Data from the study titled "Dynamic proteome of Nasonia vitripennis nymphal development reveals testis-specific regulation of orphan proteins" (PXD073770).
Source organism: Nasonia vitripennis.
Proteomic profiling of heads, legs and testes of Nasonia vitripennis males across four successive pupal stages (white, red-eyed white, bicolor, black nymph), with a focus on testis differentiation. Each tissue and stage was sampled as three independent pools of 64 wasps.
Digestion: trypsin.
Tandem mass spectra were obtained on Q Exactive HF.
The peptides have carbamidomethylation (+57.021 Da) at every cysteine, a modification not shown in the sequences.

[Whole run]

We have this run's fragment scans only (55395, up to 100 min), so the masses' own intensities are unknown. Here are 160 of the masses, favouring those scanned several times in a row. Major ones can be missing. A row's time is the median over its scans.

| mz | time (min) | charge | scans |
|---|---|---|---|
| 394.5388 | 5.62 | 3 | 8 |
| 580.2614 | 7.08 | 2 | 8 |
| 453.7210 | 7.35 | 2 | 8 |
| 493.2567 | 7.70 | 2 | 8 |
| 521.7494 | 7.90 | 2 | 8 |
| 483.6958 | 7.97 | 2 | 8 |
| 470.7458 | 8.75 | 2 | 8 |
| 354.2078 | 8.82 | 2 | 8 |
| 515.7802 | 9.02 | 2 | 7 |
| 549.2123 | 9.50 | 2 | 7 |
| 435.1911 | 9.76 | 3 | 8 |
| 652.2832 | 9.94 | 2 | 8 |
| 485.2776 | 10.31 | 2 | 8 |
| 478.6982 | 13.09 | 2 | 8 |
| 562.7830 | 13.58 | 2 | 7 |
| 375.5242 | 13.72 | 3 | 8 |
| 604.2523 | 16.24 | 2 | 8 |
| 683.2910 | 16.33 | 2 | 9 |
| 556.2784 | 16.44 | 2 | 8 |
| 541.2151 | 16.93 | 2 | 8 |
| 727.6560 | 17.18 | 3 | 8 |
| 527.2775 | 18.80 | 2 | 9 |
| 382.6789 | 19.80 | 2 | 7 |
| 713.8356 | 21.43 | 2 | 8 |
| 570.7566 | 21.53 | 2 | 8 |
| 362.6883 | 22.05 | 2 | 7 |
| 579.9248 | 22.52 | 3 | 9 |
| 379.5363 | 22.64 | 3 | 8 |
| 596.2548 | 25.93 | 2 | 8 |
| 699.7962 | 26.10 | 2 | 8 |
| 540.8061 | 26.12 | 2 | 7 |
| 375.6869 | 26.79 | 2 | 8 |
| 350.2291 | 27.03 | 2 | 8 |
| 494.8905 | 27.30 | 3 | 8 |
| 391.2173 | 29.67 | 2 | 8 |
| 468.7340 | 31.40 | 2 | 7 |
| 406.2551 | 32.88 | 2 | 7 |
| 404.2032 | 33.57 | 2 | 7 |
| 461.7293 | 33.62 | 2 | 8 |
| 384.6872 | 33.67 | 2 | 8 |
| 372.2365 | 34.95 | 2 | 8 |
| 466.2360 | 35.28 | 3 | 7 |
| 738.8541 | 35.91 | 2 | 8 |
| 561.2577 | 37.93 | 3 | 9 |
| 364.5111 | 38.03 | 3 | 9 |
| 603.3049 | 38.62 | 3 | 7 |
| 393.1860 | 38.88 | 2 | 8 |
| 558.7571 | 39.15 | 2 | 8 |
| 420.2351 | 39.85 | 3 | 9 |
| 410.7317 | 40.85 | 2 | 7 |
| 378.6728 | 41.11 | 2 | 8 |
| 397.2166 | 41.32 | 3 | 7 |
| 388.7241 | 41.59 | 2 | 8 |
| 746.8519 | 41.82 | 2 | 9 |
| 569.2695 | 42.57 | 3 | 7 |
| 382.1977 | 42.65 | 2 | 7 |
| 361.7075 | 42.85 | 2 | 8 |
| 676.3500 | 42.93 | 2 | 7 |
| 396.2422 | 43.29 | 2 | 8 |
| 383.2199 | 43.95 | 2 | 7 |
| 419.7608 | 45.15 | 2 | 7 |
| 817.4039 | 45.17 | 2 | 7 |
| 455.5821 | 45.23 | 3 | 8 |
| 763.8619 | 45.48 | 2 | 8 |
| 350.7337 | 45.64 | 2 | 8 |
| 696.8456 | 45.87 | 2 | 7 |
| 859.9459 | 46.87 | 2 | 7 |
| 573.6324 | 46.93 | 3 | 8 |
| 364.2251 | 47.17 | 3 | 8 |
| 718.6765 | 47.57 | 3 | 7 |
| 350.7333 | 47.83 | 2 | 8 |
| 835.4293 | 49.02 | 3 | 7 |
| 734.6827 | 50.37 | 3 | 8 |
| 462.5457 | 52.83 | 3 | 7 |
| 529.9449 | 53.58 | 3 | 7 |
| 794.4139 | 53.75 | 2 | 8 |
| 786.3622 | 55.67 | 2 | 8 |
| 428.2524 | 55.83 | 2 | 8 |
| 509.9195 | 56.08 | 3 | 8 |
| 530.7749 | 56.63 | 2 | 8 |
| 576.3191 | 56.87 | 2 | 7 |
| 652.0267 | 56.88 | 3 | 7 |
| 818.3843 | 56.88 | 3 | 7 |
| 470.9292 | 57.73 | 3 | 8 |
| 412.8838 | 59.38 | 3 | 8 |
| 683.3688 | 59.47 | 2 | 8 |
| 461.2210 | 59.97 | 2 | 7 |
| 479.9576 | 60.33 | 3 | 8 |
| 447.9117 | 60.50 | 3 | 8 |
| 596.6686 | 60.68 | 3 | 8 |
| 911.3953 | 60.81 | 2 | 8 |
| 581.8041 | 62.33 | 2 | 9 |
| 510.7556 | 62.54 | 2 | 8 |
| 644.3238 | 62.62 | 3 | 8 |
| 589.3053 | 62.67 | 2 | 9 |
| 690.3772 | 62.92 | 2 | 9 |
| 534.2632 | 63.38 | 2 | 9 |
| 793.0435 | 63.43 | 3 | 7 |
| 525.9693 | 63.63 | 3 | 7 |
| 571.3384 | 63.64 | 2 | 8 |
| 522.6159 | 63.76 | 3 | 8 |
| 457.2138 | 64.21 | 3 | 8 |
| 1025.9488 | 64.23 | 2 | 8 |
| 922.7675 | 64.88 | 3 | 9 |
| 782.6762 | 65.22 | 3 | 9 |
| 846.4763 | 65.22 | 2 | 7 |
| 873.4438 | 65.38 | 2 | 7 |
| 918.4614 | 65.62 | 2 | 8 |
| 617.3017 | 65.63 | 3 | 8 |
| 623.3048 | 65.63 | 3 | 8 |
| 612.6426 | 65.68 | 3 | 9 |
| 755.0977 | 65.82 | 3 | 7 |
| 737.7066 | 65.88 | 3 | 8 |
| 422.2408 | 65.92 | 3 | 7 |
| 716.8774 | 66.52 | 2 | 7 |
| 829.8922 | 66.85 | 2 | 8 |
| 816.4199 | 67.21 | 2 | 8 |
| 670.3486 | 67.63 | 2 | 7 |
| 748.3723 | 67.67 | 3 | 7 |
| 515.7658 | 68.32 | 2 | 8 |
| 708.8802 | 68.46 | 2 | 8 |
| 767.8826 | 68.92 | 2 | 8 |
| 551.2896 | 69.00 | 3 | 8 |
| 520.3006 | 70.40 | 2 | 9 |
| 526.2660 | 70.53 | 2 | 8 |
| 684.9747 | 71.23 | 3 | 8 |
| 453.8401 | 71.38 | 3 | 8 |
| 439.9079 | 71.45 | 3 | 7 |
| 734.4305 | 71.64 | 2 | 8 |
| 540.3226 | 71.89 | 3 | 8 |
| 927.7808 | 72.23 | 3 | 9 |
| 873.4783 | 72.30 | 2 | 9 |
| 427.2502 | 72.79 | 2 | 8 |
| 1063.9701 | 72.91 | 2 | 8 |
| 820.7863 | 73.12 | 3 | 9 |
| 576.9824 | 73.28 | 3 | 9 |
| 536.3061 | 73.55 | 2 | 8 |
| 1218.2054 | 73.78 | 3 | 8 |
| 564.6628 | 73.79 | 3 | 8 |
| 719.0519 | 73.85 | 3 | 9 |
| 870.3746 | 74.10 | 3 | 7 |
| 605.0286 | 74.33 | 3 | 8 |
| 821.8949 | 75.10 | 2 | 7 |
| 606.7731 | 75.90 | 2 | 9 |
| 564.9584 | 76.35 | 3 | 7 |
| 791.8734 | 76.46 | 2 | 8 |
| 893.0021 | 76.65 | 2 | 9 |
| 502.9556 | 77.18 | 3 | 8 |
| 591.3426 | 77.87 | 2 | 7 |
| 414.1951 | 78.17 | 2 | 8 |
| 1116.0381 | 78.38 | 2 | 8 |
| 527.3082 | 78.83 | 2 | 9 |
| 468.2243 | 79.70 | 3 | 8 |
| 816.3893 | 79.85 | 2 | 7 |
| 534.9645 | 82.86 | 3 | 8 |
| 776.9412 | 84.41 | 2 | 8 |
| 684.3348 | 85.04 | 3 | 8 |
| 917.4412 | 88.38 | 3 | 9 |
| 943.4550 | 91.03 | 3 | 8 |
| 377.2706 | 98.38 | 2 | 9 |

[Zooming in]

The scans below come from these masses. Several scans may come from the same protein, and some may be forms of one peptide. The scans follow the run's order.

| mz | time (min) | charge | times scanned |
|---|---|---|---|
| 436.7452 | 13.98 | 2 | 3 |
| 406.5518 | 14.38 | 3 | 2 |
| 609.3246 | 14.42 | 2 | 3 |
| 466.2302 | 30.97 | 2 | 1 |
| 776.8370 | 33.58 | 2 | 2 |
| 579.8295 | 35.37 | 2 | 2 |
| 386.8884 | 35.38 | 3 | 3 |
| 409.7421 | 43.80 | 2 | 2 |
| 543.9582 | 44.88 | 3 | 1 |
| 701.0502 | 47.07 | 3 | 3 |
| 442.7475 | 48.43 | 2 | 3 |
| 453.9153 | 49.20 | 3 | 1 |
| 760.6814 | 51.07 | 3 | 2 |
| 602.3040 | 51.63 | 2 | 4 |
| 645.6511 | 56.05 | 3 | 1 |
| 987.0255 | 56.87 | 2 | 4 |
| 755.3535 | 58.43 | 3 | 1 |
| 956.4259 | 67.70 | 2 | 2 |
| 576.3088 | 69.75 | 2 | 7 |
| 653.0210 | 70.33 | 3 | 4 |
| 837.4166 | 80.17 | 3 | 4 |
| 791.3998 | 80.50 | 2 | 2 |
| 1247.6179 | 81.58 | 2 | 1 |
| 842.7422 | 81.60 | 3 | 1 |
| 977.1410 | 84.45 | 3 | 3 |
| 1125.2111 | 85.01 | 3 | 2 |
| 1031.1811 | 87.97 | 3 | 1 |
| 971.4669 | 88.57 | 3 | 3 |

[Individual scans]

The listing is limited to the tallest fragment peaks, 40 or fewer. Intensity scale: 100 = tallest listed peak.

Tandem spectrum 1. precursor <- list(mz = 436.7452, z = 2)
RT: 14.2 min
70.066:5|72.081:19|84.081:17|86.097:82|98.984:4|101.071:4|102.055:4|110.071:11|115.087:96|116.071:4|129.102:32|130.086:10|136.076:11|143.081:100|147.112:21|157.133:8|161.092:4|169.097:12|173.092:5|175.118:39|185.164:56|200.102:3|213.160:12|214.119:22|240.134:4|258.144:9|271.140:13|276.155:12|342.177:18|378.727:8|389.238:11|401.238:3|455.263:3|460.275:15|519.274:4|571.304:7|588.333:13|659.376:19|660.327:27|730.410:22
Fragment assignments: 84.08 Imm-K-NH3, 86.10 Imm-L/I, 101.07 Imm-Q, 102.06 Imm-E, 115.09 a2, 129.10 y1-H2O, 130.09 y1-NH3, 143.08 b2, 147.11 y1, 200.10 int(AQ), 214.12 b3, 258.14 y2-H2O, 271.14 int(AAQ), 276.16 y2, 342.18 int(AAAQ), 389.24 y3, 460.28 y4, 571.30 y5-NH3, 588.33 y5, 659.38 y6, 730.41 y7
Candidates, best first:
- AAAAQAIEK (very strong, 99%)
Protein: Glutamine synthetase (A0A7M7T9S9)

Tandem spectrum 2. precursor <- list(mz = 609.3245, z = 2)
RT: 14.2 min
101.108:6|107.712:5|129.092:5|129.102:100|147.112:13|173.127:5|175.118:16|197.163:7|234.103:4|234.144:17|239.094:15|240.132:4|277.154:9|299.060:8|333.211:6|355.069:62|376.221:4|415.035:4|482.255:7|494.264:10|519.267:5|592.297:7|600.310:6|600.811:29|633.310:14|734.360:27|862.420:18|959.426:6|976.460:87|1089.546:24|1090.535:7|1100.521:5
Fragment assignments: 101.11 a1, 175.12 y1, 519.27 y4, 600.31 parent-H2O^2+, 600.81 parent-NH3^2+, 633.31 y5, 734.36 y6, 862.42 y7, 959.43 y8-NH3, 976.46 y8, 1089.55 y9
Candidates, best first:
- KINQTNAICR (very strong, 99%)
Protein: glutathione transferase (100115470, A0A7M7TEH3)

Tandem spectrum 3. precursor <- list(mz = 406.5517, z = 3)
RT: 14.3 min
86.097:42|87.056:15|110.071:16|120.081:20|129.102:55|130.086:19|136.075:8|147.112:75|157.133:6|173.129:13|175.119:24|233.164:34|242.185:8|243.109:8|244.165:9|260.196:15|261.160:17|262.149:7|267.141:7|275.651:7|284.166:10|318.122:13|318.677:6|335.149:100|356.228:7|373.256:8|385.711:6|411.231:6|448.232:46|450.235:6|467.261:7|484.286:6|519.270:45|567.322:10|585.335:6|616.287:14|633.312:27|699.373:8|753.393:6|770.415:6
Same neutral mass as scan 2, at another charge and at about the same time. Shared peaks include scan 2's y1, y4 and y5.
Fragment assignments: 86.10 Imm-L/I, 87.06 Imm-N, 175.12 y1, 242.19 b2, 243.11 int(NQ), 284.17 b5-H2O^2+, 318.12 y2-NH3, 335.15 y2, 356.23 b3, 385.71 b7^2+, 448.23 y3, 467.26 b4-NH3, 484.29 b4, 519.27 y4, 567.32 b5-H2O, 585.34 b5, 616.29 y5-NH3, 633.31 y5, 699.37 b6, 753.39 b7-NH3, 770.42 b7
Candidates, best first:
- KINQTNAICR (very strong, 99%)
Protein: glutathione transferase (100115470, A0A7M7TEH3)

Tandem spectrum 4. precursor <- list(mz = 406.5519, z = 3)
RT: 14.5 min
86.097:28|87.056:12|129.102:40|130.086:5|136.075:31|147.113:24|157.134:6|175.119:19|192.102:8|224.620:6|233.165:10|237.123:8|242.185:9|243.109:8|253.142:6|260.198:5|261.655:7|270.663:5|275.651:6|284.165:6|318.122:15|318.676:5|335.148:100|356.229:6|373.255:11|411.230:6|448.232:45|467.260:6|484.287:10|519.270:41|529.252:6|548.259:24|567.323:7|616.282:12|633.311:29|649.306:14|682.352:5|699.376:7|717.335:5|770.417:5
Same neutral mass as scan 2, in a different charge state and at about the same time. The peaks in common include that scan's y1, y4 and y5.
Fragment assignments: 86.10 Imm-L/I, 87.06 Imm-N, 175.12 y1, 224.62 y3^2+, 242.19 b2, 243.11 int(NQ), 284.17 b5-H2O^2+, 318.12 y2-NH3, 335.15 y2, 356.23 b3, 448.23 y3, 467.26 b4-NH3, 484.29 b4, 519.27 y4, 567.32 b5-H2O, 616.28 y5-NH3, 633.31 y5, 682.35 b6-NH3, 699.38 b6, 717.34 y6-NH3, 770.42 b7
Candidates, best first:
- KINQTNAICR (very strong, 99%)
Protein: glutathione transferase (100115470, A0A7M7TEH3)

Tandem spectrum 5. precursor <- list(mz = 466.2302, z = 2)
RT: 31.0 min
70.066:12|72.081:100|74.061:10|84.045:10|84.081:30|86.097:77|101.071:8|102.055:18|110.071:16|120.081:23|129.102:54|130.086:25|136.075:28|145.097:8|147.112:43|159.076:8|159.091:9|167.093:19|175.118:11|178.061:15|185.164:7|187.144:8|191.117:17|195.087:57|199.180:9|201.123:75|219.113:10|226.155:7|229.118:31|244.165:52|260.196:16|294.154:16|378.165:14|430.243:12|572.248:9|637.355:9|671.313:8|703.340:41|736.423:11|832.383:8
Fragment assignments: 70.07 Imm-P, 72.08 Imm-V, 84.05 Imm-E-H2O, 84.08 Imm-K-NH3, 102.06 Imm-E, 129.10 y1-H2O, 130.09 y1-NH3, 147.11 y1, 159.08 int(SA), 159.09 Imm-W, 201.12 a2, 226.16 y2-H2O, 229.12 b2, 244.17 y2, 430.24 y3, 703.34 y6, 832.38 y7
Candidates, best first:
- VESADWPK (very strong, 99%)
Protein: glutathione transferase (100115470, A0A7M7TEH3)
Looks chimeric with: GHVYDVLK, charge 2, m/z 465.76; its peaks: 195.09 b2, 260.20 y2, 294.15 b3, 572.25 b5, 637.36 y5, 671.31 b6, 736.42 y6

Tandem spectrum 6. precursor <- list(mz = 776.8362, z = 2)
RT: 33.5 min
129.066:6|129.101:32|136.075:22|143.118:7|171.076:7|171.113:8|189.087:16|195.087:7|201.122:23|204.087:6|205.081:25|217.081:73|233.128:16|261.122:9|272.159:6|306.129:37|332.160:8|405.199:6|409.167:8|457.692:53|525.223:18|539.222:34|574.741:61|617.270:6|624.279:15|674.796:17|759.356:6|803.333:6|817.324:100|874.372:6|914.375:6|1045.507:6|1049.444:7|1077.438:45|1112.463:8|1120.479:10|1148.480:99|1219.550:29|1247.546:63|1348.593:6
Fragment assignments: 136.08 Imm-Y, 143.12 int(AV-CO), 171.11 int(AV), 189.09 int(TD-CO), 201.12 int(VT), 205.08 y2, 217.08 int(TD), 233.13 int(PY-CO), 261.12 int(PY), 272.16 int(AVT), 306.13 y3, 332.16 int(PYA), 405.20 y4, 409.17 b7^2+, 457.69 b8^2+, 539.22 b9^2+, 574.74 b10^2+, 624.28 b11^2+, 674.80 b12^2+, 817.32 b7, 914.38 b8, 1049.44 a9, 1077.44 b9, 1120.48 a10, 1148.48 b10, 1219.55 a11, 1247.55 b11, 1348.59 b12
Candidates, best first:
- RPSSNCDPYAVTDA (strong, 90%)
Protein: Glutamine synthetase (A0A7M7T9S9)

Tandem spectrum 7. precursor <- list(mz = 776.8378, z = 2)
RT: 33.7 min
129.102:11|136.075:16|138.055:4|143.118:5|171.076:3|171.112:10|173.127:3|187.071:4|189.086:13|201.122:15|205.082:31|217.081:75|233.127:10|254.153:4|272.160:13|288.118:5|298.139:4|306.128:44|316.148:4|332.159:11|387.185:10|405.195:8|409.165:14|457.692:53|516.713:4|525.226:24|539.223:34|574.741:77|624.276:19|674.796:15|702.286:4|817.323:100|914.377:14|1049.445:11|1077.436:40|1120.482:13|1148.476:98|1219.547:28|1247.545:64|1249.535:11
Same precursor as scan 6 and at about the same time. The peaks in common include that scan's b10, b10^2+, b11, b11^2+, b12^2+, y2, y3 and y4.
Fragment assignments: 136.08 Imm-Y, 143.12 int(AV-CO), 171.11 int(AV), 173.13 int(VT-CO), 187.07 y2-H2O, 189.09 int(TD-CO), 201.12 int(VT), 205.08 y2, 217.08 int(TD), 272.16 int(AVT), 288.12 y3-H2O, 298.14 int(VTD-H2O), 306.13 y3, 316.15 int(VTD), 332.16 int(PYA), 387.19 y4-H2O, 405.20 y4, 409.17 b7^2+, 457.69 b8^2+, 539.22 b9^2+, 574.74 b10^2+, 624.28 b11^2+, 674.80 b12^2+, 817.32 b7, 914.38 b8, 1049.45 a9, 1077.44 b9, 1120.48 a10, 1148.48 b10, 1219.55 a11, 1247.55 b11
Candidates, best first:
- RPSSNCDPYAVTDA (very strong, 99%)
Protein: Glutamine synthetase (A0A7M7T9S9)

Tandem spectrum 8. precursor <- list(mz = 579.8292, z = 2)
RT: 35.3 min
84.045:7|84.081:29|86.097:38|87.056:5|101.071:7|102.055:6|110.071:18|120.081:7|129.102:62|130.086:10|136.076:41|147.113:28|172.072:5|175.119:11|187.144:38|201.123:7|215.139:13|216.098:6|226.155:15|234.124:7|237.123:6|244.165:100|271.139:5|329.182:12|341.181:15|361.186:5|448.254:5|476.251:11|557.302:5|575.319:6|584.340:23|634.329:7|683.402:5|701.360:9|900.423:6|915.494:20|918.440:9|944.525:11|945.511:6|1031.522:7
Fragment assignments: 84.08 Imm-K-NH3, 86.10 Imm-L/I, 87.06 Imm-N, 120.08 Imm-F, 129.10 y1-H2O, 130.09 y1-NH3, 147.11 y1, 187.14 a2, 215.14 b2, 226.16 y2-H2O, 244.17 y2, 329.18 b3, 341.18 y3-H2O, 361.19 int(NFV), 448.25 a4, 476.25 b4, 557.30 b5-H2O, 575.32 b5, 584.34 y5, 683.40 y6, 915.49 b8, 944.53 y8
Candidates, best first:
- TLNFVPKDPK (very strong, 99%)
Protein: Glutamine synthetase (A0A7M7T9S9)

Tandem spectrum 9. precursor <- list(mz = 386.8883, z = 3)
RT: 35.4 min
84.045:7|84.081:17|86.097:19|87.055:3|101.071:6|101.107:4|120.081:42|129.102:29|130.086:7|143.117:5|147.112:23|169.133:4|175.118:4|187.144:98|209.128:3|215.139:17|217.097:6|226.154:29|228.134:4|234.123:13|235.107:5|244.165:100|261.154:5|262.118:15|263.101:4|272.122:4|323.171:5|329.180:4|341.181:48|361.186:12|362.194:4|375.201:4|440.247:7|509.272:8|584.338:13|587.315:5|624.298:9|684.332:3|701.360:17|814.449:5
The same neutral mass as scan 8, at another charge and at about the same time. The peaks in common include scan 8's b2, b3, y1, y2 and y5.
Fragment assignments: 84.08 Imm-K-NH3, 86.10 Imm-L/I, 87.06 Imm-N, 101.11 Imm-K, 120.08 Imm-F, 129.10 y1-H2O, 130.09 y1-NH3, 147.11 y1, 187.14 a2, 215.14 b2, 226.15 y2-H2O, 228.13 int(LN), 234.12 int(NF-CO), 244.17 y2, 262.12 int(NF), 329.18 b3, 341.18 y3-H2O, 361.19 int(NFV), 375.20 int(LNF), 440.25 int(VPKD), 584.34 y5
Candidates, best first:
- TLNFVPKDPK (very strong, 99%)
Protein: Glutamine synthetase (A0A7M7T9S9)

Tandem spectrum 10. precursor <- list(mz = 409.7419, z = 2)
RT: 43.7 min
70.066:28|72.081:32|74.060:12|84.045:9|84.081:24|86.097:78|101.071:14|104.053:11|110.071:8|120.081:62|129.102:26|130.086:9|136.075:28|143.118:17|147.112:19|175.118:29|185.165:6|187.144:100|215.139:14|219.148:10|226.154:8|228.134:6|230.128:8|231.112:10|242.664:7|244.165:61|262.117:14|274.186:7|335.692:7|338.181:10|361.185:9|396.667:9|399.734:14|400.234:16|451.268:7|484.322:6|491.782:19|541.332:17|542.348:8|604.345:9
Relative to scan 9, the neutral mass is about 340.17 Da lighter. Recurring here: scan 9's b2, y1 and y2.
Fragment assignments: 70.07 Imm-P, 72.08 Imm-V, 74.06 a1, 84.08 Imm-K-NH3, 86.10 Imm-L/I, 120.08 Imm-F, 129.10 y1-H2O, 130.09 y1-NH3, 147.11 y1, 187.14 a2, 215.14 b2, 226.15 y2-H2O, 228.13 int(LN), 244.17 y2, 262.12 int(NF), 361.19 int(NFV), 604.35 y5
Candidates, best first:
- TLNFVPK (strong, 95%)
Protein: Glutamine synthetase (A0A7M7T9S9)

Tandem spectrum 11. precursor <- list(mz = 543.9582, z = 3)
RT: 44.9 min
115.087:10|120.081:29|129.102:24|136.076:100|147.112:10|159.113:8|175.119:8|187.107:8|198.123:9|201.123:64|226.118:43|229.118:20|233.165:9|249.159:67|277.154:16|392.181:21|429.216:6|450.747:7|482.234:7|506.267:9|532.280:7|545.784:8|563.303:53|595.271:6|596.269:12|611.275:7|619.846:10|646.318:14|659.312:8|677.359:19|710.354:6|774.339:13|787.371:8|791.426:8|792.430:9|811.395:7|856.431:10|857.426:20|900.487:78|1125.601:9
Fragment assignments: 129.10 y1-H2O, 136.08 Imm-Y, 147.11 y1, 198.12 int(PQ-CO), 201.12 y2-NH3, 226.12 int(PQ), 229.12 int(LD), 249.16 a2, 277.15 b2, 392.18 b3, 450.75 y8^2+, 506.27 y9-NH3^2+, 563.30 y10^2+, 619.85 y11^2+, 677.36 y12^2+, 900.49 y8, 1125.60 y10
Candidates, best first:
- YLDLPQPSDRVQAK (strong, 90%)
Protein: Glutamine synthetase (A0A7M7T9S9)
Looks chimeric with: KADYPAPIYESYGR, charge 3, m/z 543.94; its peaks: 175.12 y1, 482.23 y4, 611.28 y5, 646.32 b6, 774.34 y6

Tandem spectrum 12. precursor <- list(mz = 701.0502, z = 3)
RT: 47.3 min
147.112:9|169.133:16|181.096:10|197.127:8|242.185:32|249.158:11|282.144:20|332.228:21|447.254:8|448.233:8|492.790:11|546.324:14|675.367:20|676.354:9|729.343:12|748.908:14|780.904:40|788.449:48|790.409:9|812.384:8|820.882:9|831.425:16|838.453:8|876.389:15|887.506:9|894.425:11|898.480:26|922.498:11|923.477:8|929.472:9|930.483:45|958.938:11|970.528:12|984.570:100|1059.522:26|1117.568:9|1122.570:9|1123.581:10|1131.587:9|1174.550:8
Fragment assignments: 147.11 y1, 169.13 int(PV-CO), 197.13 int(PV), 242.19 b2, 332.23 y3, 447.25 y4, 492.79 y9^2+, 546.32 y5, 675.37 y6, 748.91 y14-CH4SO^2+, 780.90 y14^2+, 788.45 y7, 831.43 y15^2+, 887.51 y8, 898.48 y17-CH4SO^2+, 930.48 y17^2+, 970.53 b9, 984.57 y9, 1117.57 b10
Candidates, best first:
- IKPTTPFGQM[+15.9949]PVLEVDGKK (very strong, 99%)
Protein: glutathione transferase (100115470, A0A7M7TEH3)

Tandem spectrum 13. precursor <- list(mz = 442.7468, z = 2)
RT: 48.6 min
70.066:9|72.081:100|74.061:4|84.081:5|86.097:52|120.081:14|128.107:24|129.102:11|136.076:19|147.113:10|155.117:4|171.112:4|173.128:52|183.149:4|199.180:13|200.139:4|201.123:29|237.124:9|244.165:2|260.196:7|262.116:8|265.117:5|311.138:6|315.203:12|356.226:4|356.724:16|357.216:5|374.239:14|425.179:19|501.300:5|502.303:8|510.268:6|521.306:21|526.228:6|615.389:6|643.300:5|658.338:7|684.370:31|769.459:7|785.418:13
Fragment assignments: 72.08 Imm-V, 74.06 Imm-T, 84.08 Imm-K-NH3, 86.10 Imm-L/I, 120.08 Imm-F, 129.10 y1-H2O, 136.08 Imm-Y, 147.11 y1, 173.13 a2, 201.12 b2, 237.12 int(TY-CO), 260.20 y2, 262.12 int(FN), 265.12 int(TY), 311.14 int(YF), 356.23 y3-H2O, 357.22 y3-NH3, 374.24 y3, 425.18 int(YFN), 521.31 y4, 526.23 int(TYFN), 684.37 y5, 785.42 y6
Candidates, best first:
- VTYFNIK (very strong, 99%)
Protein: glutathione transferase (100115470, A0A7M7TEH3)

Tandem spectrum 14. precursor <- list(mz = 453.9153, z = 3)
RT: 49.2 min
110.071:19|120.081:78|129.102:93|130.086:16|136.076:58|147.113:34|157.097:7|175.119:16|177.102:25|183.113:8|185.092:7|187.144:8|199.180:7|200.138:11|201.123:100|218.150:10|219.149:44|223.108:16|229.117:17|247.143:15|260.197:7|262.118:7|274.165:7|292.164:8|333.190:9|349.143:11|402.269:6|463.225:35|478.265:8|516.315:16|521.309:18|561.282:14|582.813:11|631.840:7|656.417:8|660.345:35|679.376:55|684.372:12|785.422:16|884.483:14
Relative to scan 13, this peptide measures about 475.25 Da heavier. The peaks in common include that scan's y1, y2, y4, y5 and y6.
Fragment assignments: 120.08 Imm-F, 129.10 y1-H2O, 130.09 y1-NH3, 136.08 Imm-Y, 147.11 y1, 157.10 a2, 185.09 b2, 260.20 y2, 478.27 int(SYKV), 521.31 y4, 631.84 y10^2+, 684.37 y5, 785.42 y6, 884.48 y7
Candidates, best first:
- PSYKVTYFNIK (very strong, 99%)
Protein: glutathione transferase (100115470, A0A7M7TEH3)

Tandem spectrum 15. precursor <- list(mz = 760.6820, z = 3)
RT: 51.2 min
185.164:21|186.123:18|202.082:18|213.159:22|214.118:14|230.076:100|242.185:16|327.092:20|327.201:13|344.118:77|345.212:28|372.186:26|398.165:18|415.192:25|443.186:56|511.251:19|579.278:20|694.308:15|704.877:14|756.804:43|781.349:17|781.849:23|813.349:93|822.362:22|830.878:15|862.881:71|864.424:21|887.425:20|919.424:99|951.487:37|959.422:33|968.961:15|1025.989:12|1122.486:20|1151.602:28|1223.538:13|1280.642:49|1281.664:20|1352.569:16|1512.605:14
Fragment assignments: 185.16 int(VL-CO), 186.12 int(NV-CO), 202.08 a2, 213.16 int(VL), 214.12 int(NV), 230.08 b2, 327.09 b3-NH3, 327.20 y3-H2O, 344.12 b3, 345.21 y3, 415.19 a4, 443.19 b4, 579.28 y5, 694.31 y6, 756.80 y12^2+, 781.35 y13-CH4SO^2+, 781.85 y13-CH4SO^2+ 13C, 813.35 y13^2+, 822.36 y7, 830.88 y14-CH4SO^2+, 862.88 y14^2+, 887.43 y15-CH4SO^2+, 919.42 y15^2+, 959.42 y8, 968.96 y16^2+, 1122.49 y9, 1223.54 y10, 1352.57 y11, 1512.61 y12
Candidates, best first:
- NDNVLVLCETYHQDM[+15.9949]SPTK (very strong, 99%)
Protein: Glutamine synthetase (A0A7M7T9S9)

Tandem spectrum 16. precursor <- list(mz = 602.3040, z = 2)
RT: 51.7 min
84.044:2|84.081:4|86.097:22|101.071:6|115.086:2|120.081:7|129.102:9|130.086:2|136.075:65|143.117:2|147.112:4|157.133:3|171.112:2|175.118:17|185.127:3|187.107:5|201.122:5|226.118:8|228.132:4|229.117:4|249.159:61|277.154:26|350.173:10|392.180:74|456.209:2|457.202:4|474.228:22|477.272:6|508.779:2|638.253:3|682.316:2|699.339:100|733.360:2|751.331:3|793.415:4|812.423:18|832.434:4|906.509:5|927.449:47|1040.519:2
Compared with scan 11, the neutral mass is about 426.26 Da lighter. The peaks in common include scan 11's b2 and b3. Moved by the same mass, divided by the ion's charge: scan 11's y8 to 474.23 (y4 here), y10 to 699.34 (y6 here), y10^2+ to 350.17 (y6^2+ here).
Fragment assignments: 84.04 Imm-Q-NH3, 86.10 Imm-L/I, 101.07 Imm-Q, 136.08 Imm-Y, 175.12 y1, 201.12 int(LD-CO), 226.12 int(PQ), 229.12 int(LD), 249.16 a2, 277.15 b2, 350.17 y6^2+, 392.18 b3, 457.20 y4-NH3, 474.23 y4, 682.32 y6-NH3, 699.34 y6, 812.42 y7, 927.45 y8
Candidates, best first:
- YLDLPQPSDR (very strong, 99%)
Protein: Glutamine synthetase (A0A7M7T9S9)

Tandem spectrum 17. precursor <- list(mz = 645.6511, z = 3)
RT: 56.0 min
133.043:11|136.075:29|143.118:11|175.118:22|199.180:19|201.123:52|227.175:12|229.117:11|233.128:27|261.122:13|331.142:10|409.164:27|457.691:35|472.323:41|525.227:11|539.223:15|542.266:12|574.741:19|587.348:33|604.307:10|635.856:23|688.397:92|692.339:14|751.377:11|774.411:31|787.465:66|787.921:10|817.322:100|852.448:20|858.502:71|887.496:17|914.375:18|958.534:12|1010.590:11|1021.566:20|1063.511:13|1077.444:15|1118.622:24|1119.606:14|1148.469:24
Compared with scan 7, the neutral mass is about 382.27 Da heavier. The peaks in common include that scan's b7, b7^2+, b8, b8^2+, b9, b9^2+, b10 and b10^2+. Moved by the same mass: that scan's y2 to 587.35 (y5 here), y3 to 688.40 (y6 here), y4 to 787.47 (y7 here).
Fragment assignments: 133.04 Imm-C(cam), 136.08 Imm-Y, 175.12 y1, 199.18 int(LI-CO), 201.12 int(VT), 227.18 int(LI), 233.13 int(PY-CO), 261.12 int(PY), 409.16 b7^2+, 457.69 b8^2+, 472.32 y4, 539.22 b9^2+, 542.27 b5, 574.74 b10^2+, 587.35 y5, 688.40 y6, 787.47 y7, 817.32 b7, 858.50 y8, 914.38 b8, 1021.57 y9, 1077.44 b9, 1118.62 y10, 1148.47 b10
Candidates, best first:
- RPSSNCDPYAVTDALIR (very strong, 99%)
Protein: Glutamine synthetase (A0A7M7T9S9)

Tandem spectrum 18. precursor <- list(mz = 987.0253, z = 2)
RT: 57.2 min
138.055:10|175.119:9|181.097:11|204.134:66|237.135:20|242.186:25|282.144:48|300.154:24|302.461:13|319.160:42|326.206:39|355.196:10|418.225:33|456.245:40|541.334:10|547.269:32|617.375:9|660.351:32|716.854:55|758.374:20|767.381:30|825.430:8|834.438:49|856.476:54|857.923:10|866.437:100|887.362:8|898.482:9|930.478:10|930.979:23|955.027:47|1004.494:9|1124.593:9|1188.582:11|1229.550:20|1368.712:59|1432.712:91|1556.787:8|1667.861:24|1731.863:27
Compared with scan 12, the neutral mass is about 128.09 Da lighter. Shared peaks include that scan's b2. Shifted by that mass: scan 12's y3 to 204.13 (y2 here), y4 to 319.16 (y3 here), y5 to 418.23 (y4 here), y6 to 547.27 (y5 here), y7 to 660.35 (y6 here).
Fragment assignments: 204.13 y2, 242.19 b2, 282.14 int(PTT-H2O), 300.15 int(PTT), 319.16 y3, 418.23 y4, 541.33 b5, 547.27 y5, 660.35 y6, 716.85 y13^2+, 758.37 y14-H2O^2+, 767.38 y14^2+, 834.44 y16-CH4SO^2+, 856.48 y8, 857.92 y16-NH3^2+, 866.44 y16^2+, 898.48 y17-CH4SO^2+, 930.48 y17^2+, 955.03 parent-CH4SO^2+, 1124.59 y11-CH4SO, 1188.58 y11, 1368.71 y13-CH4SO, 1432.71 y13, 1667.86 y16-CH4SO, 1731.86 y16
Candidates, best first:
- IKPTTPFGQM[+15.9949]PVLEVDGK (very strong, 99%)
Protein: glutathione transferase (100115470, A0A7M7TEH3)

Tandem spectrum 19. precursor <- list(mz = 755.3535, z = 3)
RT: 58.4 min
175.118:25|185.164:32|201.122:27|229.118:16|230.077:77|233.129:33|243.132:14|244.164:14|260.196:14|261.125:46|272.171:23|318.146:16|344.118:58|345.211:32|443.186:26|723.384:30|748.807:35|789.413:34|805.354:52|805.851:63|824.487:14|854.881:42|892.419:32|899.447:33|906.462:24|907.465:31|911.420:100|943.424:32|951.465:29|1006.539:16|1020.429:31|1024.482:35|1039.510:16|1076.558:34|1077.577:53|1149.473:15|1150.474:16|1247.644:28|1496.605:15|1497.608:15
Against scan 15, this peptide measures about 15.99 Da lighter. Recurring here: that scan's b2, b3, b4 and y3. Shifted by that mass, divided by the ion's charge: scan 15's y8 to 943.42, y12 to 1496.61, y12^2+ to 748.81, y13^2+ to 805.35, y14^2+ to 854.88.
Fragment assignments: 230.08 b2, 344.12 b3, 345.21 y3, 443.19 b4, 748.81 y12^2+, 805.35 y13^2+, 805.85 y13^2+ 13C, 854.88 y14^2+, 911.42 y15^2+, 943.42 y8, 1496.61 y12, 1497.61 y12 13C
Candidates, best first:
- NDNVLVLCETYHQDMSPTK (strong, 90%)
Protein: Glutamine synthetase (A0A7M7T9S9)

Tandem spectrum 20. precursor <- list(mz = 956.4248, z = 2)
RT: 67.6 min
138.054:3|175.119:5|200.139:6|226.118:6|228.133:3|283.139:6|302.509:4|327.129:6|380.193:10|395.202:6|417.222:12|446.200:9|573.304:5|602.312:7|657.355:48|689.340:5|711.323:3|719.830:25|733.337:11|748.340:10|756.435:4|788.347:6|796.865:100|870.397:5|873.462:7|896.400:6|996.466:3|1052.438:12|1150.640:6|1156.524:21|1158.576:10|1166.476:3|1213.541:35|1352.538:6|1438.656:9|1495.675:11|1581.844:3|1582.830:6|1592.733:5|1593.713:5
Fragment assignments: 175.12 y1, 226.12 int(PQ), 228.13 int(VGA), 283.14 int(GPQ), 380.19 int(PGPQ), 417.22 y4, 446.20 int(QGPY), 573.30 y6, 711.32 y13-NH3^2+, 719.83 y13^2+, 733.34 y7, 748.34 y14^2+, 788.35 y15-NH3^2+, 796.87 y15^2+, 870.40 y16^2+, 896.40 y8, 1156.52 y10, 1213.54 y11, 1438.66 y13, 1495.68 y14, 1592.73 y15
Candidates, best first:
- N[+0.9840]GFPGPQGPYYCGVGANR (strong, 95%)
Protein: Glutamine synthetase (A0A7M7T9S9)

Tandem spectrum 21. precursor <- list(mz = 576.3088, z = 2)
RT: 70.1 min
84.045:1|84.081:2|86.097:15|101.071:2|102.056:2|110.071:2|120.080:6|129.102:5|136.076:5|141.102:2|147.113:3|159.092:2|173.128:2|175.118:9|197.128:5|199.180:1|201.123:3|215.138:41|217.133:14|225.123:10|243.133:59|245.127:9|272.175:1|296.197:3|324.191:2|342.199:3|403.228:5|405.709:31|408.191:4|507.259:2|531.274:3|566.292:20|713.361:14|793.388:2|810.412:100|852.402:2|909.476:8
Fragment assignments: 84.05 Imm-E-H2O, 86.10 Imm-L/I, 102.06 a1, 120.08 Imm-F, 136.08 Imm-Y, 175.12 y1, 197.13 int(VP), 215.14 a2, 217.13 int(PF-CO), 225.12 b2-H2O, 243.13 b2, 245.13 int(PF), 324.19 b3-H2O, 342.20 b3, 403.23 y3, 405.71 y6^2+, 408.19 int(PFY), 507.26 int(VPFY), 566.29 y4, 713.36 y5, 793.39 y6-NH3, 810.41 y6, 909.48 y7
Candidates, best first:
- ELVPFYVER (very strong, 99%)
Protein: glutathione transferase (100115470, A0A7M7TEH3)

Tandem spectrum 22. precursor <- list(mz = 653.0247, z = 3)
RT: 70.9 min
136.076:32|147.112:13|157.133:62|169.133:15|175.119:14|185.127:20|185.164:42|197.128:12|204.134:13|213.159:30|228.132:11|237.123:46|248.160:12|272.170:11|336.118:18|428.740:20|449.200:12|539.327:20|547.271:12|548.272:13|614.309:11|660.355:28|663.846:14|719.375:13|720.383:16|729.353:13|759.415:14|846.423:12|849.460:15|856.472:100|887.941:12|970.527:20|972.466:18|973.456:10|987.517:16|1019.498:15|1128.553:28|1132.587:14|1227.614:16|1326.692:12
Relative to scan 18, the neutral mass is about 15.98 Da lighter. Shared peaks include that scan's y2, y5, y6 and y8.
Fragment assignments: 147.11 y1, 204.13 y2, 428.74 y8^2+, 547.27 y5, 660.36 y6, 759.42 y7, 856.47 y8, 970.53 b9, 987.52 y9
Candidates, best first:
- IKPTTPFGQMPVLEVDGK (strong, 90%)
Protein: glutathione transferase (100115470, A0A7M7TEH3)

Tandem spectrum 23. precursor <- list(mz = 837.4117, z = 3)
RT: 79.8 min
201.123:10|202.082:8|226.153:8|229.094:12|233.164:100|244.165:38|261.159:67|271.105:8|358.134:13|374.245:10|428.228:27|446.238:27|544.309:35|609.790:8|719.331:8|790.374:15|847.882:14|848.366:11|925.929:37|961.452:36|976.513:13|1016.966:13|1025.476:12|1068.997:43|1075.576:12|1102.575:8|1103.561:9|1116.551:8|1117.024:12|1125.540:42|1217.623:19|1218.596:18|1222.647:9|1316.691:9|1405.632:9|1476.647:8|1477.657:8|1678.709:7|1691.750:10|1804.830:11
Fragment assignments: 201.12 int(LS), 226.15 y2-H2O, 233.16 a2, 244.17 y2, 261.16 b2, 374.25 b3, 428.23 y3-H2O, 446.24 y3, 609.79 y10^2+, 719.33 y6, 790.37 y13^2+, 847.88 y14^2+, 848.37 y7, 925.93 y16^2+, 961.45 y17^2+, 1016.97 y18-NH3^2+, 1025.48 y18^2+, 1069.00 y19^2+, 1103.56 y9, 1116.55 y20-H2O^2+, 1117.02 y20-NH3^2+, 1125.54 y20^2+, 1218.60 y10
Candidates, best first:
- FILSQAGVDFVDDRVESADW[+15.9949]PK (strong, 90%)
Protein: glutathione transferase (100115470, A0A7M7TEH3)

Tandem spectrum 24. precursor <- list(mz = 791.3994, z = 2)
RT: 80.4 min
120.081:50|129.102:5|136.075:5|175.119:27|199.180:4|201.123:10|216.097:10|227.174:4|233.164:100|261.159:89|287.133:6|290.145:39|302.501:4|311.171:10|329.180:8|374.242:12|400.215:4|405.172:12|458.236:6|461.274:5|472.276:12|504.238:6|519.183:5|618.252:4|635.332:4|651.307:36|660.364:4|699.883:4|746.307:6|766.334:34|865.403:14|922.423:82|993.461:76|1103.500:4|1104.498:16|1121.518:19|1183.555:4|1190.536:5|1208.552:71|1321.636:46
Fragment assignments: 120.08 Imm-F, 175.12 y1, 199.18 int(IL-CO), 201.12 int(LS), 216.10 int(SQ), 227.17 int(IL), 233.16 a2, 261.16 b2, 287.13 int(SQA), 290.15 y2, 311.17 int(LSQ-H2O), 329.18 int(LSQ), 374.24 b3, 400.22 int(LSQA), 405.17 y3, 461.27 b4, 504.24 y4, 651.31 y5, 660.36 b6, 766.33 y6, 865.40 y7, 922.42 y8, 993.46 y9, 1103.50 y10-H2O, 1104.50 y10-NH3, 1121.52 y10, 1190.54 y11-H2O, 1208.55 y11, 1321.64 y12
Candidates, best first:
- FILSQAGVDFVDDR (very strong, 99%)
Protein: glutathione transferase (100115470, A0A7M7TEH3)

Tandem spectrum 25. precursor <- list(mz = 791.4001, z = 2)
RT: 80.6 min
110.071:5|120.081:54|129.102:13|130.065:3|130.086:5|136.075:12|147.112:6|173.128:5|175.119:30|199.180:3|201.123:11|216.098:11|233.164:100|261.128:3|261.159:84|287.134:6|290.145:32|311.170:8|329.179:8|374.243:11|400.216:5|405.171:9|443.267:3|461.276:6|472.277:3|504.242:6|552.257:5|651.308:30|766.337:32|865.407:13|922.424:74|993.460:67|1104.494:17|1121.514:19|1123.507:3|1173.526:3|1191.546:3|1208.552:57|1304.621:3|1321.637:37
Same precursor as scan 24 and at about the same time. The peaks in common include scan 24's y5, y6, y7, y8, y9, y10, y11 and y12.
Fragment assignments: 120.08 Imm-F, 173.13 int(LS-CO), 175.12 y1, 201.12 int(LS), 216.10 int(SQ), 233.16 a2, 261.16 b2, 287.13 int(SQA), 290.15 y2, 311.17 int(LSQ-H2O), 329.18 int(LSQ), 374.24 b3, 400.22 int(LSQA), 405.17 y3, 443.27 b4-H2O, 461.28 b4, 504.24 y4, 552.26 y10-H2O^2+, 651.31 y5, 766.34 y6, 865.41 y7, 922.42 y8, 993.46 y9, 1104.49 y10-NH3, 1121.51 y10, 1208.55 y11, 1321.64 y12
Candidates, best first:
- FILSQAGVDFVDDR (very strong, 99%)
Protein: glutathione transferase (100115470, A0A7M7TEH3)

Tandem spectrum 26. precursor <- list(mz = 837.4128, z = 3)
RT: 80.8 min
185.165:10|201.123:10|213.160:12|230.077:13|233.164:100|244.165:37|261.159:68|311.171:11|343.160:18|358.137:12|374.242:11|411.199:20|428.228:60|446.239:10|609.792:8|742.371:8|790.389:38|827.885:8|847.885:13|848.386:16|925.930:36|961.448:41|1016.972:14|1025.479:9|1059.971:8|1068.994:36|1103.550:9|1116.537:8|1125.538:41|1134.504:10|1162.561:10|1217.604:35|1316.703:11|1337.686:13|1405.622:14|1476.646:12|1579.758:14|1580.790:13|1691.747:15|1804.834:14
Same precursor as scan 23. Recurring here: scan 23's y9, y10^2+, y14^2+, y16^2+, y17^2+, y18^2+, y19^2+ and y20^2+.
Fragment assignments: 201.12 int(LS), 233.16 a2, 244.17 y2, 261.16 b2, 343.16 int(AGVD), 374.24 b3, 428.23 y3-H2O, 446.24 y3, 609.79 y10^2+, 847.89 y14^2+, 848.39 y14^2+ 13C, 925.93 y16^2+, 961.45 y17^2+, 1016.97 y18-NH3^2+, 1025.48 y18^2+, 1068.99 y19^2+, 1103.55 y9, 1116.54 y20-H2O^2+, 1125.54 y20^2+
Candidates, best first:
- FILSQAGVDFVDDRVESADW[+15.9949]PK (moderate, 75%)
- something else (very weak, 25%)
Protein: glutathione transferase (100115470, A0A7M7TEH3), if the peptide is right

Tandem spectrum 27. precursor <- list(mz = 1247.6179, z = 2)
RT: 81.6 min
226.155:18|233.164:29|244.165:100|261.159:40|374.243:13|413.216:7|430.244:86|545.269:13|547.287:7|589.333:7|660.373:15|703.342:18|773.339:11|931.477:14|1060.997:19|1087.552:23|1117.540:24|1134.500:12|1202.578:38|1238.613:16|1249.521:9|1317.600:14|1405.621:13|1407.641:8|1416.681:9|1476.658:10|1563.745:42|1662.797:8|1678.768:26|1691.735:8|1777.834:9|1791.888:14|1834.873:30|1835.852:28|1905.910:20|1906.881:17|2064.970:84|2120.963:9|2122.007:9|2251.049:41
Compared with scan 23, this peptide measures about 15.99 Da lighter. The peaks in common include scan 23's b2, b3 and y2. Shifted by that mass, divided by the ion's charge: that scan's y3 to 430.24, y6 to 703.34, y9 to 1087.55, y10 to 1202.58, y19^2+ to 1061.00.
Fragment assignments: 226.16 y2-H2O, 233.16 a2, 244.17 y2, 261.16 b2, 374.24 b3, 413.22 y3-NH3, 430.24 y3, 545.27 y4, 589.33 b5, 660.37 b6, 703.34 y6, 931.48 b9, 1061.00 y19^2+, 1087.55 y9, 1117.54 y20^2+, 1202.58 y10, 1238.61 parent-H2O^2+, 1317.60 y11, 1416.68 y12, 1563.75 y13, 1678.77 y14, 1777.83 y15, 1791.89 b16, 1834.87 y16, 1905.91 y17, 2064.97 b19, 2120.96 y19, 2251.05 b20
Candidates, best first:
- FILSQAGVDFVDDRVESADWPK (very strong, 99%)
Protein: glutathione transferase (100115470, A0A7M7TEH3)

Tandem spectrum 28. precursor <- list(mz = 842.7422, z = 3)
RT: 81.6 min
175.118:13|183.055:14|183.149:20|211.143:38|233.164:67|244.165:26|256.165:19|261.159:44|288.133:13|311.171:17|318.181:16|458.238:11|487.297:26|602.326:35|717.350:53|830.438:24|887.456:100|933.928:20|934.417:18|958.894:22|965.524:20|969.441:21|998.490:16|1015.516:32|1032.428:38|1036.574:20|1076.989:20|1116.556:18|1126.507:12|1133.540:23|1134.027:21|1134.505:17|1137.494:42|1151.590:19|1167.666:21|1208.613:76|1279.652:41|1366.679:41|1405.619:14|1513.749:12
Fragment assignments: 233.16 a2, 244.17 y2, 261.16 b2, 933.93 y16^2+, 969.44 y17^2+, 1076.99 y19^2+, 1133.54 y20^2+
Candidates, best first:
- FILSQAGVDFVDDRVESADW[+31.9898]PK (very weak, 30%)
- something else (moderate, 70%)
Protein: glutathione transferase (100115470, A0A7M7TEH3), if the peptide is right

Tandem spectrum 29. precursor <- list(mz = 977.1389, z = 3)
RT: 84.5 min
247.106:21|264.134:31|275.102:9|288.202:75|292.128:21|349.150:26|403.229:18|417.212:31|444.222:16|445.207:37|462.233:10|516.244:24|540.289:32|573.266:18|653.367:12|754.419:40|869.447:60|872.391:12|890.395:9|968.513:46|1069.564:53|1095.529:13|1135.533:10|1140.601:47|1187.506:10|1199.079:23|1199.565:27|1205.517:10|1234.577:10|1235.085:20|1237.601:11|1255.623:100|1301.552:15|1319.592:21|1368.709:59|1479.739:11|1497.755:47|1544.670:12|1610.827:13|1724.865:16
Fragment assignments: 264.13 a2, 275.10 b2-NH3, 288.20 y2, 292.13 b2, 349.15 b3, 403.23 y3, 444.22 b4-H2O, 445.21 b4-NH3, 462.23 b4, 516.24 b5-NH3, 540.29 y4, 573.27 b6-NH3, 653.37 y5, 754.42 y6, 869.45 y7, 872.39 b9-H2O, 890.40 b9, 968.51 y8, 1069.56 y9, 1140.60 y10, 1187.51 b11-H2O, 1199.08 y21^2+, 1205.52 b11, 1234.58 y22^2+, 1235.09 y22^2+ 13C, 1237.60 y11-H2O, 1255.62 y11, 1301.55 b12-H2O, 1368.71 y12, 1479.74 y13-H2O, 1497.76 y13, 1544.67 b14-NH3, 1610.83 y14, 1724.87 y15
Candidates, best first:
- QYGLAGANDWENLEIDATVDTIHDLR (very strong, 99%)
Protein: glutathione transferase (100115470, A0A7M7TEH3)

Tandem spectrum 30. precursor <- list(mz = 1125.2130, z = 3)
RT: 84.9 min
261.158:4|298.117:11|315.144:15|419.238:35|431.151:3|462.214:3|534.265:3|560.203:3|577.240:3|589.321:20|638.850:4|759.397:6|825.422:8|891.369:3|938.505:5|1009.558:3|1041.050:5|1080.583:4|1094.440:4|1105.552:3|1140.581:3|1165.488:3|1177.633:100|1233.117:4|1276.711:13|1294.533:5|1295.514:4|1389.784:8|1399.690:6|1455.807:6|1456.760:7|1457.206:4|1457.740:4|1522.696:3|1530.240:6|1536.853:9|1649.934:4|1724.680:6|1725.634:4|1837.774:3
Fragment assignments: 261.16 int(IF), 298.12 b2-NH3, 315.14 b2, 419.24 y3, 462.21 b3, 534.27 y4, 577.24 b4, 589.32 y10^2+, 638.85 y11^2+, 825.42 y6, 891.37 b8-H2O, 938.51 y7, 1080.58 y9, 1094.44 b10, 1140.58 y21^2+, 1165.49 b11, 1177.63 y10, 1233.12 y23^2+, 1276.71 y11, 1294.53 b12, 1389.78 y12, 1530.24 y29^2+, 1536.85 y13, 1649.93 y14, 1724.68 b17, 1837.77 b18
Candidates, best first:
- WQFDGSSTGQAEGGNSDIFLVPAAIYKDPFR (very strong, 99%)
Protein: Glutamine synthetase (A0A7M7T9S9)

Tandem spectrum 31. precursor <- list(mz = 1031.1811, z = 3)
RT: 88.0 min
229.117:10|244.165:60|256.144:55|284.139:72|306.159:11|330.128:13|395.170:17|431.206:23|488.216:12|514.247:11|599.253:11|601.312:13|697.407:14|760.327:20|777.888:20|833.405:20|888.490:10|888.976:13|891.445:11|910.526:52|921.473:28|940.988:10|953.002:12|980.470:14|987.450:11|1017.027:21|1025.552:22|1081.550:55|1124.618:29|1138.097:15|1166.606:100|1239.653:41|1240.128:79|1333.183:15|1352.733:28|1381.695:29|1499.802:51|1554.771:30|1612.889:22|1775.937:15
Fragment assignments: 229.12 int(LD), 244.17 y2, 256.14 int(PW-CO), 284.14 int(PW), 330.13 b3, 431.21 int(PWF), 601.31 int(PWFGI), 697.41 y6, 760.33 b6, 888.49 y15^2+, 910.53 y8, 921.47 y23^3+, 953.00 y16^2+, 1017.03 y17^2+, 1025.55 y9, 1081.55 y18^2+, 1124.62 y10, 1138.10 y19^2+, 1166.61 y20^2+, 1239.65 y11, 1240.13 y21^2+, 1333.18 y22^2+, 1352.73 y12, 1381.70 y23^2+, 1499.80 y13, 1612.89 y14, 1775.94 y15
Candidates, best first:
- AEEPWFGIEQEYIFLDVDGRPLGWPK (very strong, 99%)
Protein: Glutamine synthetase (A0A7M7T9S9)

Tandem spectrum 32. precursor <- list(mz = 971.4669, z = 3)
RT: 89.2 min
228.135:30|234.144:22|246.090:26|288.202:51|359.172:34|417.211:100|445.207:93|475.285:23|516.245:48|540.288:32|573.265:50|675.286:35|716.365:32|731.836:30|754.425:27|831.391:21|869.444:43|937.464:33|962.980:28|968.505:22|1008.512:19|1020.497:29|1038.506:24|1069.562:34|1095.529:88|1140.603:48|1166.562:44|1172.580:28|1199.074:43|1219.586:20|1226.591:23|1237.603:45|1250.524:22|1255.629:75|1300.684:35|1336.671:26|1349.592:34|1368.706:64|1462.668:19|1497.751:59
Against scan 29, this peptide measures about 17.02 Da lighter. The peaks in common include that scan's y7, y8, y9, y10, y11, y12, y13 and y21^2+. Shifted by that mass: scan 29's b4 to 445.21.
Fragment assignments: 228.14 int(NL), 288.20 y2, 417.21 a4, 445.21 b4, 516.25 b5, 540.29 y4, 573.27 b6, 754.43 y6, 869.44 y7, 968.51 y8, 1020.50 y17^2+, 1069.56 y9, 1140.60 y10, 1199.07 y21^2+, 1237.60 y11-H2O, 1255.63 y11, 1368.71 y12, 1497.75 y13
Candidates, best first:
- [-17.0265]-QYGLAGANDWENLEIDATVDTIHDLR (strong, 90%)
Protein: glutathione transferase (100115470, A0A7M7TEH3)
Looks chimeric with: NMITGTSQADCAVLIVAAGTGEFEAGISK, charge 3, m/z 971.15; its peaks: 234.14 y2, 246.09 b2, 359.17 b3, 475.29 y5, 937.46 y9, 1038.51 y10, 1095.53 y11, 1166.56 y12, 1336.67 y14, 1462.67 b14

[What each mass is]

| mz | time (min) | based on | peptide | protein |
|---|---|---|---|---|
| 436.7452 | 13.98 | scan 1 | AAAAQAIEK | Glutamine synthetase (A0A7M7T9S9) |
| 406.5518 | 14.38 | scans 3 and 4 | KINQTNAICR | glutathione transferase (A0A7M7TEH3) |
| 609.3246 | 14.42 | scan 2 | KINQTNAICR | glutathione transferase (A0A7M7TEH3) |
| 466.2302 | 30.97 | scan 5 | VESADWPK | glutathione transferase (A0A7M7TEH3) |
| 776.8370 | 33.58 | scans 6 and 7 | RPSSNCDPYAVTDA | Glutamine synthetase (A0A7M7T9S9) |
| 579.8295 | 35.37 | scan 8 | TLNFVPKDPK | Glutamine synthetase (A0A7M7T9S9) |
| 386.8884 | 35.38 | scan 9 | TLNFVPKDPK | Glutamine synthetase (A0A7M7T9S9) |
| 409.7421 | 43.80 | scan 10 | TLNFVPK | Glutamine synthetase (A0A7M7T9S9) |
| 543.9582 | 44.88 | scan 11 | YLDLPQPSDRVQAK | Glutamine synthetase (A0A7M7T9S9) |
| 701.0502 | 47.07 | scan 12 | IKPTTPFGQM[+15.9949]PVLEVDGKK | glutathione transferase (A0A7M7TEH3) |
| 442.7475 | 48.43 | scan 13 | VTYFNIK | glutathione transferase (A0A7M7TEH3) |
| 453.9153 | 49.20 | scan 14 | PSYKVTYFNIK | glutathione transferase (A0A7M7TEH3) |
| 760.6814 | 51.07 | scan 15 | NDNVLVLCETYHQDM[+15.9949]SPTK | Glutamine synthetase (A0A7M7T9S9) |
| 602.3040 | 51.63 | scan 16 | YLDLPQPSDR | Glutamine synthetase (A0A7M7T9S9) |
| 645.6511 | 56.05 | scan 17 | RPSSNCDPYAVTDALIR | Glutamine synthetase (A0A7M7T9S9) |
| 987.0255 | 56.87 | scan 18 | IKPTTPFGQM[+15.9949]PVLEVDGK | glutathione transferase (A0A7M7TEH3) |
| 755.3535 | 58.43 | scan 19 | NDNVLVLCETYHQDMSPTK | Glutamine synthetase (A0A7M7T9S9) |
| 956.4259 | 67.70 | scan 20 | N[+0.9840]GFPGPQGPYYCGVGANR | Glutamine synthetase (A0A7M7T9S9) |
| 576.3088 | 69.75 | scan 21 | ELVPFYVER | glutathione transferase (A0A7M7TEH3) |
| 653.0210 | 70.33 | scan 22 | IKPTTPFGQMPVLEVDGK | glutathione transferase (A0A7M7TEH3) |
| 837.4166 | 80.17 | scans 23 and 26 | FILSQAGVDFVDDRVESADW[+15.9949]PK | glutathione transferase (A0A7M7TEH3) |
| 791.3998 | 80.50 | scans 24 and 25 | FILSQAGVDFVDDR | glutathione transferase (A0A7M7TEH3) |
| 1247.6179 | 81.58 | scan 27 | FILSQAGVDFVDDRVESADWPK | glutathione transferase (A0A7M7TEH3) |
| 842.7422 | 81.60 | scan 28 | FILSQAGVDFVDDRVESADW[+31.9898]PK (only a guess) | glutathione transferase (A0A7M7TEH3), if the peptide is right |
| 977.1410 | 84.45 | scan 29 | QYGLAGANDWENLEIDATVDTIHDLR | glutathione transferase (A0A7M7TEH3) |
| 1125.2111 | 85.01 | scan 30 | WQFDGSSTGQAEGGNSDIFLVPAAIYKDPFR | Glutamine synthetase (A0A7M7T9S9) |
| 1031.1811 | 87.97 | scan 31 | AEEPWFGIEQEYIFLDVDGRPLGWPK | Glutamine synthetase (A0A7M7T9S9) |
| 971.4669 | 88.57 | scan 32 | [-17.0265]-QYGLAGANDWENLEIDATVDTIHDLR | glutathione transferase (A0A7M7TEH3) |

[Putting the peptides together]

- Scans 1, 6, 7, 8, 9, 10, 11, 15, 16, 17, 19, 20, 30 and 31: 11 peptides of Glutamine synthetase (A0A7M7T9S9). These scans cover residues 60-73, 90-99, 104-134, 136-154, 159-167, 170-213 and 385-401 of its 407 residues.
- Scans 2, 3, 4, 5, 12, 13, 14, 18, 21, 22, 23, 24, 25, 27, 29 and 32: 10 peptides of glutathione transferase (100115470, A0A7M7TEH3). These scans cover residues 2-12, 20-69, 74-99 and 123-131 of its 202 residues. Scans 26 and 28 may belong here too.